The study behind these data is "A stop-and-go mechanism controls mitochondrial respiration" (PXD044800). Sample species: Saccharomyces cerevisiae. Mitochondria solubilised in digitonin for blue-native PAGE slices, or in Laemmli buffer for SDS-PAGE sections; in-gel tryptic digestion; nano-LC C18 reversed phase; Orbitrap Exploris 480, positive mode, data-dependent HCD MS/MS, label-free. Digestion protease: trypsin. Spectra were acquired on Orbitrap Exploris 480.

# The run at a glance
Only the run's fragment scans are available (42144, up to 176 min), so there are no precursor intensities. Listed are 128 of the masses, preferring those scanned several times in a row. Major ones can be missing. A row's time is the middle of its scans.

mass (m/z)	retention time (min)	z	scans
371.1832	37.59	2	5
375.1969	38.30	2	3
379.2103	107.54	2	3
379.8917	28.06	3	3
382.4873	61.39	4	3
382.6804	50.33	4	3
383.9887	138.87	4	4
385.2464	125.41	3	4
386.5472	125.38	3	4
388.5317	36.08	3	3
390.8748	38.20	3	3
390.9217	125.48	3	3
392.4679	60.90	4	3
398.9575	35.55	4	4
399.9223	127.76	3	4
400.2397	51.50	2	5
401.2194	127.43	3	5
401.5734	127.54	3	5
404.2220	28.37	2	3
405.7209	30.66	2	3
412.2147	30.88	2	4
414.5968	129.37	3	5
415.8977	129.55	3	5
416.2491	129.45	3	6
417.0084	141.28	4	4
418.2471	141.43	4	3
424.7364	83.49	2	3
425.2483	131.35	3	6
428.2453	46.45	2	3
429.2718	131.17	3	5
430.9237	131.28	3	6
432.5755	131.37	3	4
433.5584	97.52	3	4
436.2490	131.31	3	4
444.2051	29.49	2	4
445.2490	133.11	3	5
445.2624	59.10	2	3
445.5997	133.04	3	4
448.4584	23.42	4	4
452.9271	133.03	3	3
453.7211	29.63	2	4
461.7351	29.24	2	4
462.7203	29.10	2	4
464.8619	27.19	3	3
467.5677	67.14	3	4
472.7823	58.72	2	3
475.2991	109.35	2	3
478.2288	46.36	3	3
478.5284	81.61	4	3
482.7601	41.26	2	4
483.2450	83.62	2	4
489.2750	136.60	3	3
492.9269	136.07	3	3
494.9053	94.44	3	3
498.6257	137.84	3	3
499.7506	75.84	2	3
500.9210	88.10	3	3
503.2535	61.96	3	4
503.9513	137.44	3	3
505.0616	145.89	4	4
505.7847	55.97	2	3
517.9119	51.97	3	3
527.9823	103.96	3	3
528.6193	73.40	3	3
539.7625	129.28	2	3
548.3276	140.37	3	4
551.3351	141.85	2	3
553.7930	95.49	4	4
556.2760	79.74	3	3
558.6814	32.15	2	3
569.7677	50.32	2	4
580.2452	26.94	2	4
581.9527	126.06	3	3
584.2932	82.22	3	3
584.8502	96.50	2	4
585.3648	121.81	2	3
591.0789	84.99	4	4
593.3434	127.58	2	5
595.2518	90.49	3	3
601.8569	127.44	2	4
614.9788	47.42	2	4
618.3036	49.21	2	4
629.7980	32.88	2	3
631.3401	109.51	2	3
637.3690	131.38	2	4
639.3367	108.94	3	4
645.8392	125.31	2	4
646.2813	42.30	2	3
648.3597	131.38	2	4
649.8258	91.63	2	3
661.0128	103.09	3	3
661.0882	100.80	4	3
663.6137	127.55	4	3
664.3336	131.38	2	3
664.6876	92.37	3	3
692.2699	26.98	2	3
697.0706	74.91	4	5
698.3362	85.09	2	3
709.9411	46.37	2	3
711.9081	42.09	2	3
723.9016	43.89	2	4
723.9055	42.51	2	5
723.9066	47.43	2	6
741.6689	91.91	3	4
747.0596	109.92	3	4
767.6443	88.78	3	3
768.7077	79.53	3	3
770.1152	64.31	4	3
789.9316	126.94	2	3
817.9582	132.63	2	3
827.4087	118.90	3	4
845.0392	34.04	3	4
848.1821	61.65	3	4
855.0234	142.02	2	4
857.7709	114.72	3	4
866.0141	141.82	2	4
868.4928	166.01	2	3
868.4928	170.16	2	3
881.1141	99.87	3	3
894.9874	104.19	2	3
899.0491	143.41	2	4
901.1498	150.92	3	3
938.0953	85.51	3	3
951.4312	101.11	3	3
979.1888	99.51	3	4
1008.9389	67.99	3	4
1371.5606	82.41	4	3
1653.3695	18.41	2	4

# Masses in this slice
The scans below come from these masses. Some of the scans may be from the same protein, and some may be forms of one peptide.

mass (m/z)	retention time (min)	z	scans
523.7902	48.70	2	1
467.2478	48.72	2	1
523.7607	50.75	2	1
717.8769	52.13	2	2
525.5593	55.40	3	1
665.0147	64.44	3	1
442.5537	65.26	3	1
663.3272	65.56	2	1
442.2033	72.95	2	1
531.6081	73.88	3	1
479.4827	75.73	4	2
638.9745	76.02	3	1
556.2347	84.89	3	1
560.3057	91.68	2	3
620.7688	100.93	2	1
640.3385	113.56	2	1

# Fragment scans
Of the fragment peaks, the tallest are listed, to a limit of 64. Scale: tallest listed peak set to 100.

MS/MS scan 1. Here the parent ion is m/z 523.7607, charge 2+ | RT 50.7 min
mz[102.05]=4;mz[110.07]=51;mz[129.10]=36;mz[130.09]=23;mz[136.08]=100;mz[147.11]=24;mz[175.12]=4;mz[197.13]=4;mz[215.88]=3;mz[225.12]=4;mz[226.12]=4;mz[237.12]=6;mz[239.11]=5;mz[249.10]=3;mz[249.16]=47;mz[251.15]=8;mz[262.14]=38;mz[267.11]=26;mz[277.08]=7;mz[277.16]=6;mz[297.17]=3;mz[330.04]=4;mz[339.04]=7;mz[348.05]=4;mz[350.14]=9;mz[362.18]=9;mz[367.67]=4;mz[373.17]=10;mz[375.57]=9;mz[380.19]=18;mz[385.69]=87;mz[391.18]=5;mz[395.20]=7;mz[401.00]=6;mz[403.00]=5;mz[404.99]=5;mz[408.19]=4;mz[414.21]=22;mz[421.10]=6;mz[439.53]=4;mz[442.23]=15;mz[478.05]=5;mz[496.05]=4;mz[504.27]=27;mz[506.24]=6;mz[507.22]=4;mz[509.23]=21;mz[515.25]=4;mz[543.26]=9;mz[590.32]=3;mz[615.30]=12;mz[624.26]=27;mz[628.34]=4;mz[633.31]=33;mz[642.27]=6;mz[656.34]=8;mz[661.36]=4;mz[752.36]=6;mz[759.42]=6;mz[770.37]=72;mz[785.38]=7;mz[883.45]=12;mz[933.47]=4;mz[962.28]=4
Fragment ions: 147.11 -> y1; 262.14 -> y2; 391.18 -> y3; 504.27 -> y4; 633.31 -> y5; 770.37 -> y6; 385.69 -> y6(2+); 883.45 -> y7; 442.23 -> y7(2+); 277.16 -> b2; 414.21 -> b3; 543.26 -> b4; 656.34 -> b5; 785.38 -> b6; 129.10 -> y1-18; 130.09 -> y1-17; 373.17 -> y3-18; 615.30 -> y5-18; 752.36 -> y6-18; 249.16 -> a2; 628.34 -> a5; 515.25 -> p-17(2+); 239.11 -> internal-HE-28; 249.10 -> internal-HE-18; 251.15 -> internal-LH; 267.11 -> internal-HE; 362.18 -> internal-LHE-18; 380.19 -> internal-LHE; 509.23 -> internal-HELE; 102.05 -> E immonium; 110.07 -> H immonium; 136.08 -> Y immonium
Interpretation: YLHELEDK
ID confidence: very strong, 99%
Protein: Mitochondrial 15S rRNA processing factor CCM1 (CCM1, P48237)

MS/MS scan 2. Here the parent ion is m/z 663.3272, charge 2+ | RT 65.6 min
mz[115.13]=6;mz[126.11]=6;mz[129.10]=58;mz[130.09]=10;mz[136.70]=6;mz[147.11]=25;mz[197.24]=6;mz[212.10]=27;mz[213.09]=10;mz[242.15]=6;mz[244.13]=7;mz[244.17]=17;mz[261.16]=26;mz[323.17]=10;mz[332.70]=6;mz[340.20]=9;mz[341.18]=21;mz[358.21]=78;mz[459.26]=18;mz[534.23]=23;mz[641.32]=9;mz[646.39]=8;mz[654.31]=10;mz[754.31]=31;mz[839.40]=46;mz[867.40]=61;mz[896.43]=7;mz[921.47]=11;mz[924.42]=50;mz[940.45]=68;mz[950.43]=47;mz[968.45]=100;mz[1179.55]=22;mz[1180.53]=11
Fragment ions: 147.11 -> y1; 261.16 -> y2; 358.21 -> y3; 459.26 -> y4; 534.23 -> b4; 754.31 -> b6; 867.40 -> b7; 968.45 -> b8; 1179.55 -> b10; 129.10 -> y1-18; 130.09 -> y1-17; 244.13 -> y2-17; 340.20 -> y3-18; 341.18 -> y3-17; 950.43 -> b8-18; 839.40 -> a7; 940.45 -> a8; 212.10 -> internal-PN
Interpretation: FRDDYGITPNK
ID confidence: very strong, 99%
Protein: Mitochondrial 15S rRNA processing factor CCM1 (CCM1, P48237)

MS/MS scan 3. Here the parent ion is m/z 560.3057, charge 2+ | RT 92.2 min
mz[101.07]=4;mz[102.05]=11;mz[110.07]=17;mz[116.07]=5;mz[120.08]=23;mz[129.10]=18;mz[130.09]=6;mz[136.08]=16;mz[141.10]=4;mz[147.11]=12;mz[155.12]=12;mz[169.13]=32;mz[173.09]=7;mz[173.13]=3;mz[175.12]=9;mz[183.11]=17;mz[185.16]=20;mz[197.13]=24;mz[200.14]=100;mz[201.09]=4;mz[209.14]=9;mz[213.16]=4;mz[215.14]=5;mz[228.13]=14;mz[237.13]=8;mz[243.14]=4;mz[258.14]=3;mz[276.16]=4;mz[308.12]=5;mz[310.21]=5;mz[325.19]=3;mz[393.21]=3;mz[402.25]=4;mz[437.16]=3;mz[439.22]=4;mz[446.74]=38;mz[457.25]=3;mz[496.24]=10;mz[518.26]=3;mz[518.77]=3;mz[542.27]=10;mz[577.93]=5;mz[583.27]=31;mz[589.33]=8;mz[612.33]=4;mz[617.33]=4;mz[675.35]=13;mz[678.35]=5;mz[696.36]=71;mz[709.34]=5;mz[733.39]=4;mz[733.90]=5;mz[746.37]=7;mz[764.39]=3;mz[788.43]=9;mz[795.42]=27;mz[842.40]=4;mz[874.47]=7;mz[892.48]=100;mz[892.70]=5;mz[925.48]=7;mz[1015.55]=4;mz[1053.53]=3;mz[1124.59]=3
Fragment ions: 147.11 -> y1; 276.16 -> y2; 439.22 -> y3; 496.24 -> y4; 583.27 -> y5; 696.36 -> y6; 795.42 -> y7; 892.48 -> y8; 446.74 -> y8(2+); 228.13 -> b2; 325.19 -> b3; 129.10 -> y1-18; 130.09 -> y1-17; 258.14 -> y2-18; 678.35 -> y6-18; 874.47 -> y8-18; 200.14 -> a2; 169.13 -> internal-PV-28; 185.16 -> internal-VL-28; 197.13 -> internal-PV; 213.16 -> internal-VL; 308.12 -> internal-SGY; 310.21 -> internal-LPV; 617.33 -> internal-PVLSGY; 102.05 -> E immonium; 136.08 -> Y immonium
Interpretation: NLPVLSGYEK
ID confidence: very strong, 99%
Protein: Mitochondrial 15S rRNA processing factor CCM1 (CCM1, P48237)

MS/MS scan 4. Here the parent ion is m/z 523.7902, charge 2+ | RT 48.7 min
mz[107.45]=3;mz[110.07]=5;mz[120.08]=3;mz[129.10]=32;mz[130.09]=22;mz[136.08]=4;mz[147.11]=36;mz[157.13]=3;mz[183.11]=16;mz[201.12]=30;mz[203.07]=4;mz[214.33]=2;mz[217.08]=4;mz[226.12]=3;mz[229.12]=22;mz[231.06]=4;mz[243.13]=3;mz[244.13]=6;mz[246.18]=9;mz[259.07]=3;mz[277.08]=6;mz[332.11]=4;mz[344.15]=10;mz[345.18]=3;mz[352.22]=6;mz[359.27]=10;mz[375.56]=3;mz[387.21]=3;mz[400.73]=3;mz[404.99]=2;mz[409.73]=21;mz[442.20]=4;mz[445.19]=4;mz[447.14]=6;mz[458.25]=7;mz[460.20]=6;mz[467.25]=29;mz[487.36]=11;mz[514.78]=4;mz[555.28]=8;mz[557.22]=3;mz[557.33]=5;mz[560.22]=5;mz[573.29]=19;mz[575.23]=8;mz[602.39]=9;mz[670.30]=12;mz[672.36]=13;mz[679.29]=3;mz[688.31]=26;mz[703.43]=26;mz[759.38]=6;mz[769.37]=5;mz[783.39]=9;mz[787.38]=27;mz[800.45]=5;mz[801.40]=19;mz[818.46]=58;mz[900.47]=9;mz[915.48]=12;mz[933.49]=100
Fragment ions: 147.11 -> y1; 246.18 -> y2; 359.27 -> y3; 487.36 -> y4; 602.39 -> y5; 703.43 -> y6; 352.22 -> y6(2+); 818.46 -> y7; 409.73 -> y7(2+); 933.49 -> y8; 467.25 -> y8(2+); 229.12 -> b2; 344.15 -> b3; 445.19 -> b4; 560.22 -> b5; 688.31 -> b6; 801.40 -> b7; 900.47 -> b8; 129.10 -> y1-18; 130.09 -> y1-17; 800.45 -> y7-18; 915.48 -> y8-18; 670.30 -> b6-18; 783.39 -> b7-18; 201.12 -> a2; 514.78 -> p-18(2+); 203.07 -> internal-DD-28; 217.08 -> internal-DT; 231.06 -> internal-DD; 244.13 -> internal-DK; 345.18 -> internal-TDK; 447.14 -> internal-DDTD; 460.20 -> internal-DTDK
Interpretation: LDDTDKLVK
ID confidence: very strong, 99%
Protein: Mitochondrial 15S rRNA processing factor CCM1 (CCM1, P48237)

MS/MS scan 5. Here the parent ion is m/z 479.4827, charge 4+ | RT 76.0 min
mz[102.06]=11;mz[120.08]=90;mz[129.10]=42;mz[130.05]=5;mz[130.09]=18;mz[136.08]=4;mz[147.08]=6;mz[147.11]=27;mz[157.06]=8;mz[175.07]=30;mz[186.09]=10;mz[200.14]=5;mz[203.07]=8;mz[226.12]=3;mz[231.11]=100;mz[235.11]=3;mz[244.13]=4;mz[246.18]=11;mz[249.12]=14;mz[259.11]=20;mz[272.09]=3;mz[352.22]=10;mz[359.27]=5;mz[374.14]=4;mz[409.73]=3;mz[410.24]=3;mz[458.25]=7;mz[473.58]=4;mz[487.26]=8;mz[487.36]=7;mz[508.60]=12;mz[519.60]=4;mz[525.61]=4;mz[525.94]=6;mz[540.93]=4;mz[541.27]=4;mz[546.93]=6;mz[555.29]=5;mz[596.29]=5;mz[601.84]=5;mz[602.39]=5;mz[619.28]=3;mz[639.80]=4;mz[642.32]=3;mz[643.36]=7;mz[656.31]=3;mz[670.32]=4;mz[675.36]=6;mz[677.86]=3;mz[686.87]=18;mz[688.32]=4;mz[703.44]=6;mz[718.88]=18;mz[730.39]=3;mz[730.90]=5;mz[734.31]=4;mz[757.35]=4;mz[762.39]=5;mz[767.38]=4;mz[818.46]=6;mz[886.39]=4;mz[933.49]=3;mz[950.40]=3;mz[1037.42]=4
Against scan 4, the neutral mass is about 868.34 Da heavier. Shared peaks include that scan's y3, y4, y5, y6, y6(2+), y7, y7(2+) and y8.
Fragment ions: 147.11 -> y1; 246.18 -> y2; 359.27 -> y3; 487.36 -> y4; 602.39 -> y5; 703.44 -> y6; 352.22 -> y6(2+); 818.46 -> y7; 409.73 -> y7(2+); 933.49 -> y8; 601.84 -> y10(2+); 675.36 -> y11(2+); 718.88 -> y12(2+); 762.39 -> y13(2+); 508.60 -> y13(3+); 546.93 -> y14(3+); 129.10 -> y1-18; 130.09 -> y1-17; 643.36 -> y11-64(2+); 686.87 -> y12-64(2+); 259.11 -> b2-18; 374.14 -> b3-18; 102.06 -> a1; 249.12 -> a2; 147.08 -> internal-SS-28; 157.06 -> internal-SS-18; 175.07 -> internal-SS; 203.07 -> internal-DS; 244.13 -> internal-DK; 120.08 -> F immonium; 410.24 -> y7(2+) isotope
Interpretation: EFDSSM[+15.9949]RLDDTDKLVK
ID confidence: very strong, 99%
Protein: Mitochondrial 15S rRNA processing factor CCM1 (CCM1, P48237)

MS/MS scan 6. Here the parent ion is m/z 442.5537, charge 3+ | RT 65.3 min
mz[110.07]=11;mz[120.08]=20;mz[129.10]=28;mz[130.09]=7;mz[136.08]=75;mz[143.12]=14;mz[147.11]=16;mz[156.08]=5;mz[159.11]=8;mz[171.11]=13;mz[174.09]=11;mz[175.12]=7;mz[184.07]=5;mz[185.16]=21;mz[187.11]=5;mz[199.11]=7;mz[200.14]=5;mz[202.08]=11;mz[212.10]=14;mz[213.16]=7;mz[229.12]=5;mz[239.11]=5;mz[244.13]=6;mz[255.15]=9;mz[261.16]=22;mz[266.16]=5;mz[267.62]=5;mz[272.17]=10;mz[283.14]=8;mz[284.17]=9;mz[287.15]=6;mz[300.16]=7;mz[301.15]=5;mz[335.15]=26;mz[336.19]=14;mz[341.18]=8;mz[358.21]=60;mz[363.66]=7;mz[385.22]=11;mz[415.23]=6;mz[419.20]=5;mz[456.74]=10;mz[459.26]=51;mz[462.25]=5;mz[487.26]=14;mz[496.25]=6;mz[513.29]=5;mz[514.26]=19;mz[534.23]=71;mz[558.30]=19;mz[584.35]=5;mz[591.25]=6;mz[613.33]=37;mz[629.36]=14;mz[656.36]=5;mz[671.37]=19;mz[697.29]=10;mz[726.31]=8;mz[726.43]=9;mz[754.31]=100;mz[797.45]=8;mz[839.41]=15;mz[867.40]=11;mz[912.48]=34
Same neutral mass as scan 2, in a different charge state and at about the same time. Recurring here: scan 2's b4, b6, b7, y1, y2, y3 and y4.
Fragment ions: 147.11 -> y1; 261.16 -> y2; 358.21 -> y3; 459.26 -> y4; 629.36 -> y6; 419.20 -> b3; 534.23 -> b4; 267.62 -> b4(2+); 697.29 -> b5; 754.31 -> b6; 867.40 -> b7; 129.10 -> y1-18; 130.09 -> y1-17; 244.13 -> y2-17; 341.18 -> y3-17; 287.15 -> b2-17; 143.12 -> internal-GI-28; 171.11 -> internal-GI; 199.11 -> internal-TP; 212.10 -> internal-PN; 120.08 -> F immonium; 136.08 -> Y immonium
Interpretation: FRDDYGITPNK
ID confidence: very strong, 99%
Protein: Mitochondrial 15S rRNA processing factor CCM1 (CCM1, P48237)

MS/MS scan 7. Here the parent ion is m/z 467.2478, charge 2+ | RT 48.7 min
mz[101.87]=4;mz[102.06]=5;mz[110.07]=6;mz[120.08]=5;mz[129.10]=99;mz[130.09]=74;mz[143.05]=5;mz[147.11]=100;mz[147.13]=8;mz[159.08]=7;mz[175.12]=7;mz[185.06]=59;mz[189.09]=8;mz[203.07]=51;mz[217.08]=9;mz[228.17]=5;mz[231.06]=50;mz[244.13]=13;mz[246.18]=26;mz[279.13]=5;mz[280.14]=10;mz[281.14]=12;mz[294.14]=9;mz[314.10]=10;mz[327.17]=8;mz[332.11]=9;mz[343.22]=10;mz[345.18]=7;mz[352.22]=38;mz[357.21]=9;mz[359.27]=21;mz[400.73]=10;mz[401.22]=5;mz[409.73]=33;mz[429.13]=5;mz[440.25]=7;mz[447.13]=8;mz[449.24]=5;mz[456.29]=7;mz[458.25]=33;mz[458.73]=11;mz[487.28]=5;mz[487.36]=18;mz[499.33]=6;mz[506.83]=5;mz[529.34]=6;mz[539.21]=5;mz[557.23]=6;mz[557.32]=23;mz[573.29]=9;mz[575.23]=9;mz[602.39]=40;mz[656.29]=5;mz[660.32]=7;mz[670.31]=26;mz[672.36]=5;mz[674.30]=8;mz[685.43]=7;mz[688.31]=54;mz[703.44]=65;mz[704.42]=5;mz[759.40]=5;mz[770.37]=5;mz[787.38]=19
Compared with scan 4, this peptide measures about 113.08 Da lighter. Shared peaks include scan 4's y1, y2, y3, y4, y5, y6, y6(2+) and y7(2+). Shifted by that mass: scan 4's b3 to 231.06 (b2 here), b4 to 332.11 (b3 here), b5 to 447.13 (b4 here), b6 to 575.23 (b5 here), b7 to 688.31 (b6 here).
Fragment ions: 147.11 -> y1; 246.18 -> y2; 359.27 -> y3; 487.36 -> y4; 602.39 -> y5; 703.44 -> y6; 352.22 -> y6(2+); 409.73 -> y7(2+); 231.06 -> b2; 332.11 -> b3; 447.13 -> b4; 575.23 -> b5; 688.31 -> b6; 787.38 -> b7; 129.10 -> y1-18; 130.09 -> y1-17; 228.17 -> y2-18; 685.43 -> y6-18; 343.22 -> y6-18(2+); 400.73 -> y7-18(2+); 401.22 -> y7-17(2+); 314.10 -> b3-18; 429.13 -> b4-18; 670.31 -> b6-18; 203.07 -> a2; 660.32 -> a6; 458.73 -> p-17(2+); 189.09 -> internal-DT-28; 217.08 -> internal-DT; 244.13 -> internal-DK; 327.17 -> internal-TDK-18; 345.18 -> internal-TDK; 357.21 -> internal-DKL; 456.29 -> internal-DKLV
Interpretation: DDTDKLVK
ID confidence: very strong, 99%
Protein: Mitochondrial 15S rRNA processing factor CCM1 (CCM1, P48237)

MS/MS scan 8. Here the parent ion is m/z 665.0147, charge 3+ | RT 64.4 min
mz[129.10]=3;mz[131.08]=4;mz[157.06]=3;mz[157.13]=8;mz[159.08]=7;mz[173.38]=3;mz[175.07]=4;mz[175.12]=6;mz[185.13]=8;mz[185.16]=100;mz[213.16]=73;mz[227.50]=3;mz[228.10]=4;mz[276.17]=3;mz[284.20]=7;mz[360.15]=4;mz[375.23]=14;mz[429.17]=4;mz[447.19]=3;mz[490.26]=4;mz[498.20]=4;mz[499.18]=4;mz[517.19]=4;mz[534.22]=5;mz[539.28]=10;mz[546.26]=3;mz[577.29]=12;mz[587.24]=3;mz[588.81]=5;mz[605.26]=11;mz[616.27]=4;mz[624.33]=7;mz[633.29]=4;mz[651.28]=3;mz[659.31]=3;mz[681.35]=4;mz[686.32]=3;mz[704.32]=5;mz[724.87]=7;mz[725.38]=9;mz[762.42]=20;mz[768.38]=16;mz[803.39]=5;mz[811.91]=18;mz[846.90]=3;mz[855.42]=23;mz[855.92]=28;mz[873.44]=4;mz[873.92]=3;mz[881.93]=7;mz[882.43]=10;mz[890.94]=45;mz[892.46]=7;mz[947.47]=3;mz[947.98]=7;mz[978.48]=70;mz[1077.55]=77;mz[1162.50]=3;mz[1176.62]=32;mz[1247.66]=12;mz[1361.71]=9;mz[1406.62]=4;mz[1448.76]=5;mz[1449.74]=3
Fragment ions: 175.12 -> y1; 375.23 -> y3; 490.26 -> y4; 577.29 -> y5; 762.42 -> y7; 978.48 -> y9; 1077.55 -> y10; 539.28 -> y10(2+); 1176.62 -> y11; 588.81 -> y11(2+); 1247.66 -> y12; 624.33 -> y12(2+); 1361.71 -> y13; 681.35 -> y13(2+); 724.87 -> y14(2+); 768.38 -> y15(2+); 811.91 -> y16(2+); 855.42 -> y17(2+); 890.94 -> y18(2+); 947.47 -> y19(2+); 213.16 -> b2; 284.20 -> b3; 873.44 -> y8-18; 803.39 -> y16-17(2+); 846.90 -> y17-17(2+); 881.93 -> y18-18(2+); 882.43 -> y18-17(2+); 185.16 -> a2; 131.08 -> internal-AS-28; 157.06 -> internal-SS-18; 157.13 -> internal-LA-28; 159.08 -> internal-AS; 175.07 -> internal-SS; 185.13 -> internal-LA; 360.15 -> internal-SSNA; 855.92 -> y17(2+) isotope; 947.98 -> y19(2+) isotope
Interpretation: VLASSSSNAVVSEGKSDSLR
ID confidence: strong, 90%
Protein: Mitochondrial 15S rRNA processing factor CCM1 (CCM1, P48237)

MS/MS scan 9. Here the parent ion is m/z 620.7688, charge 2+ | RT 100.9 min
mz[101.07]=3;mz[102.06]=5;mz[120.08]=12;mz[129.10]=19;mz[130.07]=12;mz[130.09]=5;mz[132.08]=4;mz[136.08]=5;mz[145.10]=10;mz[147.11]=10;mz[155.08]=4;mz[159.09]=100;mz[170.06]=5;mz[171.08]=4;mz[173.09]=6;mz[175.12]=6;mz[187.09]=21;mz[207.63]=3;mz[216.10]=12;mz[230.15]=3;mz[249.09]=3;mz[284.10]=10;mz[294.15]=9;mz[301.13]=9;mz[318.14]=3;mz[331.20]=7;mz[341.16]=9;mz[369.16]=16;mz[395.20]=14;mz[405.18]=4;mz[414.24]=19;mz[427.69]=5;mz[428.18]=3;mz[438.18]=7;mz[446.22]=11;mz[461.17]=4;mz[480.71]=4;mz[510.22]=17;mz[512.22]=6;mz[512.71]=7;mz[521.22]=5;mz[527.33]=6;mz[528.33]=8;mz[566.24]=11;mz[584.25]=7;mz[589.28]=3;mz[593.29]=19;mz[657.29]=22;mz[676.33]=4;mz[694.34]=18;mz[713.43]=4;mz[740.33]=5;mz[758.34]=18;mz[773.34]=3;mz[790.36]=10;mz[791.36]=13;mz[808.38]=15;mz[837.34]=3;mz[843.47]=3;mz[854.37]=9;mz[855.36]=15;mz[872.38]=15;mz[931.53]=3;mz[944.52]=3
Fragment ions: 147.11 -> y1; 294.15 -> y2; 395.20 -> y3; 510.22 -> y4; 657.29 -> y5; 758.34 -> y6; 872.38 -> y7; 369.16 -> b3; 584.25 -> b5; 129.10 -> y1-18; 130.09 -> y1-17; 230.15 -> y2-64; 331.20 -> y3-64; 446.22 -> y4-64; 593.29 -> y5-64; 694.34 -> y6-64; 740.33 -> y6-18; 808.38 -> y7-64; 854.37 -> y7-18; 855.36 -> y7-17; 427.69 -> y7-18(2+); 428.18 -> y7-17(2+); 521.22 -> y8-17(2+); 566.24 -> b5-18; 155.08 -> a2; 341.16 -> a3; 216.10 -> internal-NT; 249.09 -> internal-TM[+15.9949]; 301.13 -> internal-WN; 101.07 -> Q immonium; 120.08 -> F immonium; 159.09 -> W immonium
Interpretation: [-17.0265]-QAWNTFDTM[+15.9949]K
ID confidence: very strong, 99%
Protein: Mitochondrial 15S rRNA processing factor CCM1 (CCM1, P48237)

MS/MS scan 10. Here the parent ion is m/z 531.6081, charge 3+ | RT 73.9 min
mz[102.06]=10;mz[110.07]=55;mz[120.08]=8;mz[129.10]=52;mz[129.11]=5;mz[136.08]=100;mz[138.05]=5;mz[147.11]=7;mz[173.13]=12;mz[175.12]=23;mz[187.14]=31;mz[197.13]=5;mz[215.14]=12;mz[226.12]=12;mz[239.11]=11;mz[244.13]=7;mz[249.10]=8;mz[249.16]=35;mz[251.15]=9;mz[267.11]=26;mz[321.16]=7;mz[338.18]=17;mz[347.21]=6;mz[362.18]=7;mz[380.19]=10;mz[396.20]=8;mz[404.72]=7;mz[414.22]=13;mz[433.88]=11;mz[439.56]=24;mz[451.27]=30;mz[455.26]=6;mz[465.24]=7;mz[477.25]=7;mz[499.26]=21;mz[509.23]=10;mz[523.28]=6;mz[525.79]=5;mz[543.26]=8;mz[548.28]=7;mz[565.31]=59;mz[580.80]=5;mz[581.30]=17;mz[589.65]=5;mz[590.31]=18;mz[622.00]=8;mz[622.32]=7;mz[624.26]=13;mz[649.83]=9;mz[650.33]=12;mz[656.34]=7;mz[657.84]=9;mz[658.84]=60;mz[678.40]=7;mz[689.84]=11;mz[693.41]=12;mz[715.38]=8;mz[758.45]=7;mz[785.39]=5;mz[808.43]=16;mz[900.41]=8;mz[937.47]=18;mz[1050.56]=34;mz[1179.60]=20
Against scan 1, the neutral mass is about 546.30 Da heavier. Shared peaks include scan 1's b3, b4, b5 and b6. Moved by the same mass: that scan's y1 to 693.41 (y5 here), y2 to 808.43 (y6 here), y3 to 937.47 (y7 here), y4 to 1050.56 (y8 here), y5 to 1179.60 (y9 here).
Fragment ions: 175.12 -> y1; 338.18 -> y2; 451.27 -> y3; 565.31 -> y4; 693.41 -> y5; 347.21 -> y5(2+); 808.43 -> y6; 404.72 -> y6(2+); 937.47 -> y7; 1050.56 -> y8; 525.79 -> y8(2+); 1179.60 -> y9; 590.31 -> y9(2+); 658.84 -> y10(2+); 439.56 -> y10(3+); 715.38 -> y11(2+); 477.25 -> y11(3+); 414.22 -> b3; 543.26 -> b4; 656.34 -> b5; 785.39 -> b6; 900.41 -> b7; 321.16 -> y2-17; 548.28 -> y4-17; 581.30 -> y9-18(2+); 649.83 -> y10-18(2+); 650.33 -> y10-17(2+); 396.20 -> b3-18; 249.16 -> a2; 239.11 -> internal-HE-28; 244.13 -> internal-DK; 249.10 -> internal-HE-18; 251.15 -> internal-LH; 267.11 -> internal-HE; 362.18 -> internal-LHE-18; 380.19 -> internal-LHE; 102.06 -> E immonium; 110.07 -> H immonium; 129.11 -> R immonium; 136.08 -> Y immonium
Interpretation: YLHELEDKNLYR
ID confidence: very strong, 99%
Protein: Mitochondrial 15S rRNA processing factor CCM1 (CCM1, P48237)

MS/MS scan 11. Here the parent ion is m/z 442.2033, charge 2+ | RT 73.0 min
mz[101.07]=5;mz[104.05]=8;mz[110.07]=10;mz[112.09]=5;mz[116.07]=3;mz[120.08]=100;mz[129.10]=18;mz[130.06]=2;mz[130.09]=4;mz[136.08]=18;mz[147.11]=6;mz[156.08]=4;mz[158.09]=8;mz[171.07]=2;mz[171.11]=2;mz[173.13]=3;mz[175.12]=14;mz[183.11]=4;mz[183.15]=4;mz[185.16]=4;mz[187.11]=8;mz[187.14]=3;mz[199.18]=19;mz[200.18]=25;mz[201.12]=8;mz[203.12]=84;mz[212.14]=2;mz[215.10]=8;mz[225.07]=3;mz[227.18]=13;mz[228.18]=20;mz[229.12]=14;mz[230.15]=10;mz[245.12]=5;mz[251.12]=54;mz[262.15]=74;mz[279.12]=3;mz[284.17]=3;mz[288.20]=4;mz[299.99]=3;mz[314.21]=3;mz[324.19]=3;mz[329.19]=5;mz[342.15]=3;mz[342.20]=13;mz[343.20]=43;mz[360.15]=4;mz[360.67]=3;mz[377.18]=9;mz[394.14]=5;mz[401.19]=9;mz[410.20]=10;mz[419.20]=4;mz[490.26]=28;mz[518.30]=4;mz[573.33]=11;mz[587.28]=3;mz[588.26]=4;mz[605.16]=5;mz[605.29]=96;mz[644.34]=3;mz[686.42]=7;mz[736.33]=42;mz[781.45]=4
Fragment ions: 175.12 -> y1; 262.15 -> y2; 377.18 -> y3; 490.26 -> y4; 605.29 -> y5; 736.33 -> y6; 279.12 -> b2; 394.14 -> b3; 158.09 -> y1-17; 245.12 -> y2-17; 360.15 -> y3-17; 587.28 -> y5-18; 588.26 -> y5-17; 251.12 -> a2; 201.12 -> internal-DI-28; 229.12 -> internal-DI; 104.05 -> M immonium; 112.09 -> R-17 immonium; 120.08 -> F immonium
Interpretation: FMDIDSR
ID confidence: very strong, 99%
Protein: Mitochondrial 15S rRNA processing factor CCM1 (CCM1, P48237)

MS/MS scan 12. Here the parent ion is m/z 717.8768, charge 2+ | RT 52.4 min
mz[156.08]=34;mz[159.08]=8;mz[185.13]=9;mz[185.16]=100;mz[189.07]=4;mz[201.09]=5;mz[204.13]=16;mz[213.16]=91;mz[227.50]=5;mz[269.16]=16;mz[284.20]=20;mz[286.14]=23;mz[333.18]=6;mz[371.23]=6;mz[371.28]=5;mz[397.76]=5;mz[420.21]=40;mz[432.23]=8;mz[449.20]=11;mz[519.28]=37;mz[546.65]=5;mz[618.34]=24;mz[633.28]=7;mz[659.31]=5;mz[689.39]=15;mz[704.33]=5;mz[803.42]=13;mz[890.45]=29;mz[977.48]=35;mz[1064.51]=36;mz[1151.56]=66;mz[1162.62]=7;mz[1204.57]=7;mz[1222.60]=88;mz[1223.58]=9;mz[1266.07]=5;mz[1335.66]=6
Against scan 8, the neutral mass is about 558.28 Da lighter. Recurring here: scan 8's b2 and b3. Shifted by that mass: scan 8's y7 to 204.13 (y2 here), y9 to 420.21 (y4 here), y10 to 519.28 (y5 here), y11 to 618.34 (y6 here), y12 to 689.39 (y7 here).
Fragment ions: 204.13 -> y2; 333.18 -> y3; 420.21 -> y4; 519.28 -> y5; 618.34 -> y6; 689.39 -> y7; 803.42 -> y8; 890.45 -> y9; 977.48 -> y10; 1064.51 -> y11; 1151.56 -> y12; 1222.60 -> y13; 1335.66 -> y14; 213.16 -> b2; 284.20 -> b3; 371.23 -> b4; 1204.57 -> y13-18; 185.16 -> a2; 159.08 -> internal-AS; 185.13 -> internal-LA
Interpretation: VLASSSSNAVVSEGK
ID confidence: very strong, 99%
Protein: Mitochondrial 15S rRNA processing factor CCM1 (CCM1, P48237)

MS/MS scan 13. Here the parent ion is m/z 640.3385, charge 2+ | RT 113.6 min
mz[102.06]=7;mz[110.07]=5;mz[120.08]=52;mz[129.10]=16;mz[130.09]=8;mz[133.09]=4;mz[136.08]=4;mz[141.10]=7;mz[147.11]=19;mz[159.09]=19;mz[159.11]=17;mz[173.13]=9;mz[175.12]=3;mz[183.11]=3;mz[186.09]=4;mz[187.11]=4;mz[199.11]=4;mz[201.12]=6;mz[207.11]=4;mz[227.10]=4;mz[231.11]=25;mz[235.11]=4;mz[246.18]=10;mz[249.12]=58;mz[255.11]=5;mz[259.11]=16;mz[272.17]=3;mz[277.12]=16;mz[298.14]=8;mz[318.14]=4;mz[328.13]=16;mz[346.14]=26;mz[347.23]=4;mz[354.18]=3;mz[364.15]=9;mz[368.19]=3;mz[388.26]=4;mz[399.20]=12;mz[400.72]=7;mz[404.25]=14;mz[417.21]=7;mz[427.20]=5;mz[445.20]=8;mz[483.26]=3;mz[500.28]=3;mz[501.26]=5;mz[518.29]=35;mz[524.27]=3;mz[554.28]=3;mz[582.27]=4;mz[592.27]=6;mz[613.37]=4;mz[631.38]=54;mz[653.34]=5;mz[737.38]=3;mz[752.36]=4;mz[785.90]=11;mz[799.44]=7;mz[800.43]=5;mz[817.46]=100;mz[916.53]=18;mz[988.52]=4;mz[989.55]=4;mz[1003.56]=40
Fragment ions: 147.11 -> y1; 246.18 -> y2; 347.23 -> y3; 404.25 -> y4; 518.29 -> y5; 631.38 -> y6; 817.46 -> y7; 916.53 -> y8; 1003.56 -> y9; 277.12 -> b2; 364.15 -> b3; 129.10 -> y1-18; 130.09 -> y1-17; 500.28 -> y5-18; 501.26 -> y5-17; 613.37 -> y6-18; 799.44 -> y7-18; 800.43 -> y7-17; 400.72 -> y7-17(2+); 259.11 -> b2-18; 346.14 -> b3-18; 445.20 -> b4-18; 102.06 -> a1; 249.12 -> a2; 159.11 -> internal-SV-28; 173.13 -> internal-TV-28; 183.11 -> internal-TV-18; 187.11 -> internal-SV; 201.12 -> internal-TV; 207.11 -> internal-FS-28; 235.11 -> internal-FS; 120.08 -> F immonium; 159.09 -> W immonium
Interpretation: EFSVWLNGTVK
ID confidence: very strong, 99%
Protein: Mitochondrial 15S rRNA processing factor CCM1 (CCM1, P48237)

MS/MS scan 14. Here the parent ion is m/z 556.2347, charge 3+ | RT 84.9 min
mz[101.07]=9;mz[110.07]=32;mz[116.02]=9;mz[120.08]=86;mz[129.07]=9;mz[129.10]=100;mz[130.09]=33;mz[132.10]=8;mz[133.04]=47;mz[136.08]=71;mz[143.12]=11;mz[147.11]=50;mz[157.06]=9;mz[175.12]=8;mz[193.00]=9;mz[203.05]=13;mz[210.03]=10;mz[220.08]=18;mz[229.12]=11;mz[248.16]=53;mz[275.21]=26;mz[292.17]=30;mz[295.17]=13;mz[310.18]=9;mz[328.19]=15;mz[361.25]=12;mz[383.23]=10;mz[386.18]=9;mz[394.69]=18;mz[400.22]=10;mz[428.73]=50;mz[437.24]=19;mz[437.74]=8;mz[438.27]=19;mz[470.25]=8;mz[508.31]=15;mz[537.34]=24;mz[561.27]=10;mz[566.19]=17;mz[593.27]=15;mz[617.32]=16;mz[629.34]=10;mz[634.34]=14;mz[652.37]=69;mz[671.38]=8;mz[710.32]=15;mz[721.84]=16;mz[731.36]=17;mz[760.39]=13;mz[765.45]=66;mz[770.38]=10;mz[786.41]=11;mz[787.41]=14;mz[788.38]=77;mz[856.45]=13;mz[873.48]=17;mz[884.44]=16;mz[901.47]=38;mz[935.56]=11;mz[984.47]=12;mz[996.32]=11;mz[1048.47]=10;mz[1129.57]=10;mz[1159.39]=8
Fragment ions: 147.11 -> y1; 248.16 -> y2; 361.25 -> y3; 508.31 -> y4; 671.38 -> y5; 786.41 -> y6; 1048.47 -> y8; 593.27 -> y9(2+); 710.32 -> y11(2+); 996.32 -> b8; 1159.39 -> b9; 129.10 -> y1-18; 130.09 -> y1-17; 984.47 -> y8-64; 561.27 -> y9-64(2+); 133.04 -> a1; 220.08 -> a2; 110.07 -> H immonium; 120.08 -> F immonium; 136.08 -> Y immonium
Interpretation: C[+57.0215]SSFHDM[+15.9949]DYFITK
ID confidence: very strong, 99%
Protein: Mitochondrial 15S rRNA processing factor CCM1 (CCM1, P48237)
Probable co-eluting peptide: GGARQFNGLIDVYKK [z=3] - 275.21 -> y2; 438.27 -> y3; 470.25 -> b5; 537.34 -> y4; 617.32 -> b6; 652.37 -> y5; 731.36 -> b7; 765.45 -> y6; 788.38 -> b8; 901.47 -> b9; 935.56 -> y8

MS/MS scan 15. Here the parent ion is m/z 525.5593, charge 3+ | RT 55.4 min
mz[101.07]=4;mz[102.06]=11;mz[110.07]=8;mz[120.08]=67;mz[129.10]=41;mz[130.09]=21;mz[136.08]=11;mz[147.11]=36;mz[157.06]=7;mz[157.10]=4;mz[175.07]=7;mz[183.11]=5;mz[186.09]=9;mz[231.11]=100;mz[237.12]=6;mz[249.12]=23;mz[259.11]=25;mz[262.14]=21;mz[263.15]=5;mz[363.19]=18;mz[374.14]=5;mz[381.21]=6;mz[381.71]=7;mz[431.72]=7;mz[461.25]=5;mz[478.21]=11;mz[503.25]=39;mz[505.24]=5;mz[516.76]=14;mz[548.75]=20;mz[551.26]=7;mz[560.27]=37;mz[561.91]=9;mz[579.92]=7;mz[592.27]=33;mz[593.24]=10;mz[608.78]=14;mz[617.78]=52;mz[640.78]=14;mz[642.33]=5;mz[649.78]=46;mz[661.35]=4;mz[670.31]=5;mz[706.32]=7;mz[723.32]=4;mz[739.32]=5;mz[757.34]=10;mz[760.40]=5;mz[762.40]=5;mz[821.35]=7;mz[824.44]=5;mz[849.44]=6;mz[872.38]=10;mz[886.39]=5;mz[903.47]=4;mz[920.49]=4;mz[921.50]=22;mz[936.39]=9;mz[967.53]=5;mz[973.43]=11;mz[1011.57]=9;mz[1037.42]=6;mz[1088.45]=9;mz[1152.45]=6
Against scan 5, this peptide measures about 340.25 Da lighter. The peaks in common include scan 5's y1. Shifted by that mass, divided by the ion's charge: that scan's y5 to 262.14 (y2 here), y6 to 363.19 (y3 here), y7 to 478.21 (y4 here), y8 to 593.24 (y5 here), y10(2+) to 431.72 (y7(2+) here).
Fragment ions: 147.11 -> y1; 262.14 -> y2; 363.19 -> y3; 478.21 -> y4; 593.24 -> y5; 706.32 -> y6; 431.72 -> y7(2+); 505.24 -> y8(2+); 548.75 -> y9(2+); 592.27 -> y10(2+); 649.78 -> y11(2+); 723.32 -> y12(2+); 129.10 -> y1-18; 130.09 -> y1-17; 560.27 -> y10-64(2+); 617.78 -> y11-64(2+); 640.78 -> y11-18(2+); 259.11 -> b2-18; 374.14 -> b3-18; 102.06 -> a1; 249.12 -> a2; 157.06 -> internal-SS-18; 175.07 -> internal-SS; 120.08 -> F immonium
Interpretation: EFDSSM[+15.9949]RLDDTDK
ID confidence: very strong, 99%
Protein: Mitochondrial 15S rRNA processing factor CCM1 (CCM1, P48237)

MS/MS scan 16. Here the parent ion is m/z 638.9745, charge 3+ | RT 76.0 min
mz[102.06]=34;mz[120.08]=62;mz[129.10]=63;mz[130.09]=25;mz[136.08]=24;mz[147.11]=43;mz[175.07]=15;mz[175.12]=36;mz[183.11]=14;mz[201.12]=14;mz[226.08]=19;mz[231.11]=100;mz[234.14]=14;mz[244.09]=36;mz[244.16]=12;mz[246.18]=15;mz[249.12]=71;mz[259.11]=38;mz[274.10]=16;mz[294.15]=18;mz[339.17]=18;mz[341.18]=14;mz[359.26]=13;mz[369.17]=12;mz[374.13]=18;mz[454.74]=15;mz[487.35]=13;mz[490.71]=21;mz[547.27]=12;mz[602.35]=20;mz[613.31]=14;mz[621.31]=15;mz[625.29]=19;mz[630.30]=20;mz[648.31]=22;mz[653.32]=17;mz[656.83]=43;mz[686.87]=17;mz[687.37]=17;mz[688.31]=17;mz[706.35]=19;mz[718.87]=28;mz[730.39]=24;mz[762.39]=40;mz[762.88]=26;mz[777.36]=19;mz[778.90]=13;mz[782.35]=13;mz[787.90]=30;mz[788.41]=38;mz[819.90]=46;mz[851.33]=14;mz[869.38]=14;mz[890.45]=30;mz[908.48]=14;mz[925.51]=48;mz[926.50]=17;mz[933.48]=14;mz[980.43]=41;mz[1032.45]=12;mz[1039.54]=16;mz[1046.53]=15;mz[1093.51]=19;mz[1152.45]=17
The same neutral mass as scan 5, in a different charge state and at about the same time. Shared peaks include scan 5's y1, y2, y3, y4, y8, y12(2+) and y13(2+).
Fragment ions: 147.11 -> y1; 246.18 -> y2; 359.26 -> y3; 487.35 -> y4; 933.48 -> y8; 718.87 -> y12(2+); 762.39 -> y13(2+); 819.90 -> y14(2+); 129.10 -> y1-18; 130.09 -> y1-17; 686.87 -> y12-64(2+); 730.39 -> y13-64(2+); 787.90 -> y14-64(2+); 259.11 -> b2-18; 374.13 -> b3-18; 851.33 -> b7-18; 102.06 -> a1; 249.12 -> a2; 120.08 -> F immonium; 687.37 -> y12-64(2+) isotope; 788.41 -> y14-64(2+) isotope
Interpretation: EFDSSM[+15.9949]RLDDTDKLVK
ID confidence: very strong, 99%
Protein: Mitochondrial 15S rRNA processing factor CCM1 (CCM1, P48237)

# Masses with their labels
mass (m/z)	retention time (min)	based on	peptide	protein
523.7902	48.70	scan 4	LDDTDKLVK	CCM1
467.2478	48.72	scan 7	DDTDKLVK	CCM1
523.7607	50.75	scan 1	YLHELEDK	CCM1
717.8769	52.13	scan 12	VLASSSSNAVVSEGK	CCM1
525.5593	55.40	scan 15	EFDSSM[+15.9949]RLDDTDK	CCM1
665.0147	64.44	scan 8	VLASSSSNAVVSEGKSDSLR	CCM1
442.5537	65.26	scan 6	FRDDYGITPNK	CCM1
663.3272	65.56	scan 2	FRDDYGITPNK	CCM1
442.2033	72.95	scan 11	FMDIDSR	CCM1
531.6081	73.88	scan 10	YLHELEDKNLYR	CCM1
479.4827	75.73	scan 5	EFDSSM[+15.9949]RLDDTDKLVK	CCM1
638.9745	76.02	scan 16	EFDSSM[+15.9949]RLDDTDKLVK	CCM1
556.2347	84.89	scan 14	C[+57.0215]SSFHDM[+15.9949]DYFITK	CCM1
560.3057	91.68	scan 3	NLPVLSGYEK	CCM1
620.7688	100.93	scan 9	[-17.0265]-QAWNTFDTM[+15.9949]K	CCM1
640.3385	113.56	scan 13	EFSVWLNGTVK	CCM1

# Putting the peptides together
- Scans 1, 2, 3, 4, 5, 6, 7, 8, 9, 10, 11, 12, 13, 14, 15 and 16: 14 peptides of Mitochondrial 15S rRNA processing factor CCM1 (CCM1, P48237). These scans cover residues 176-193, 297-320, 338-347, 401-420, 426-437, 516-525 and 536-551 of its 864 residues.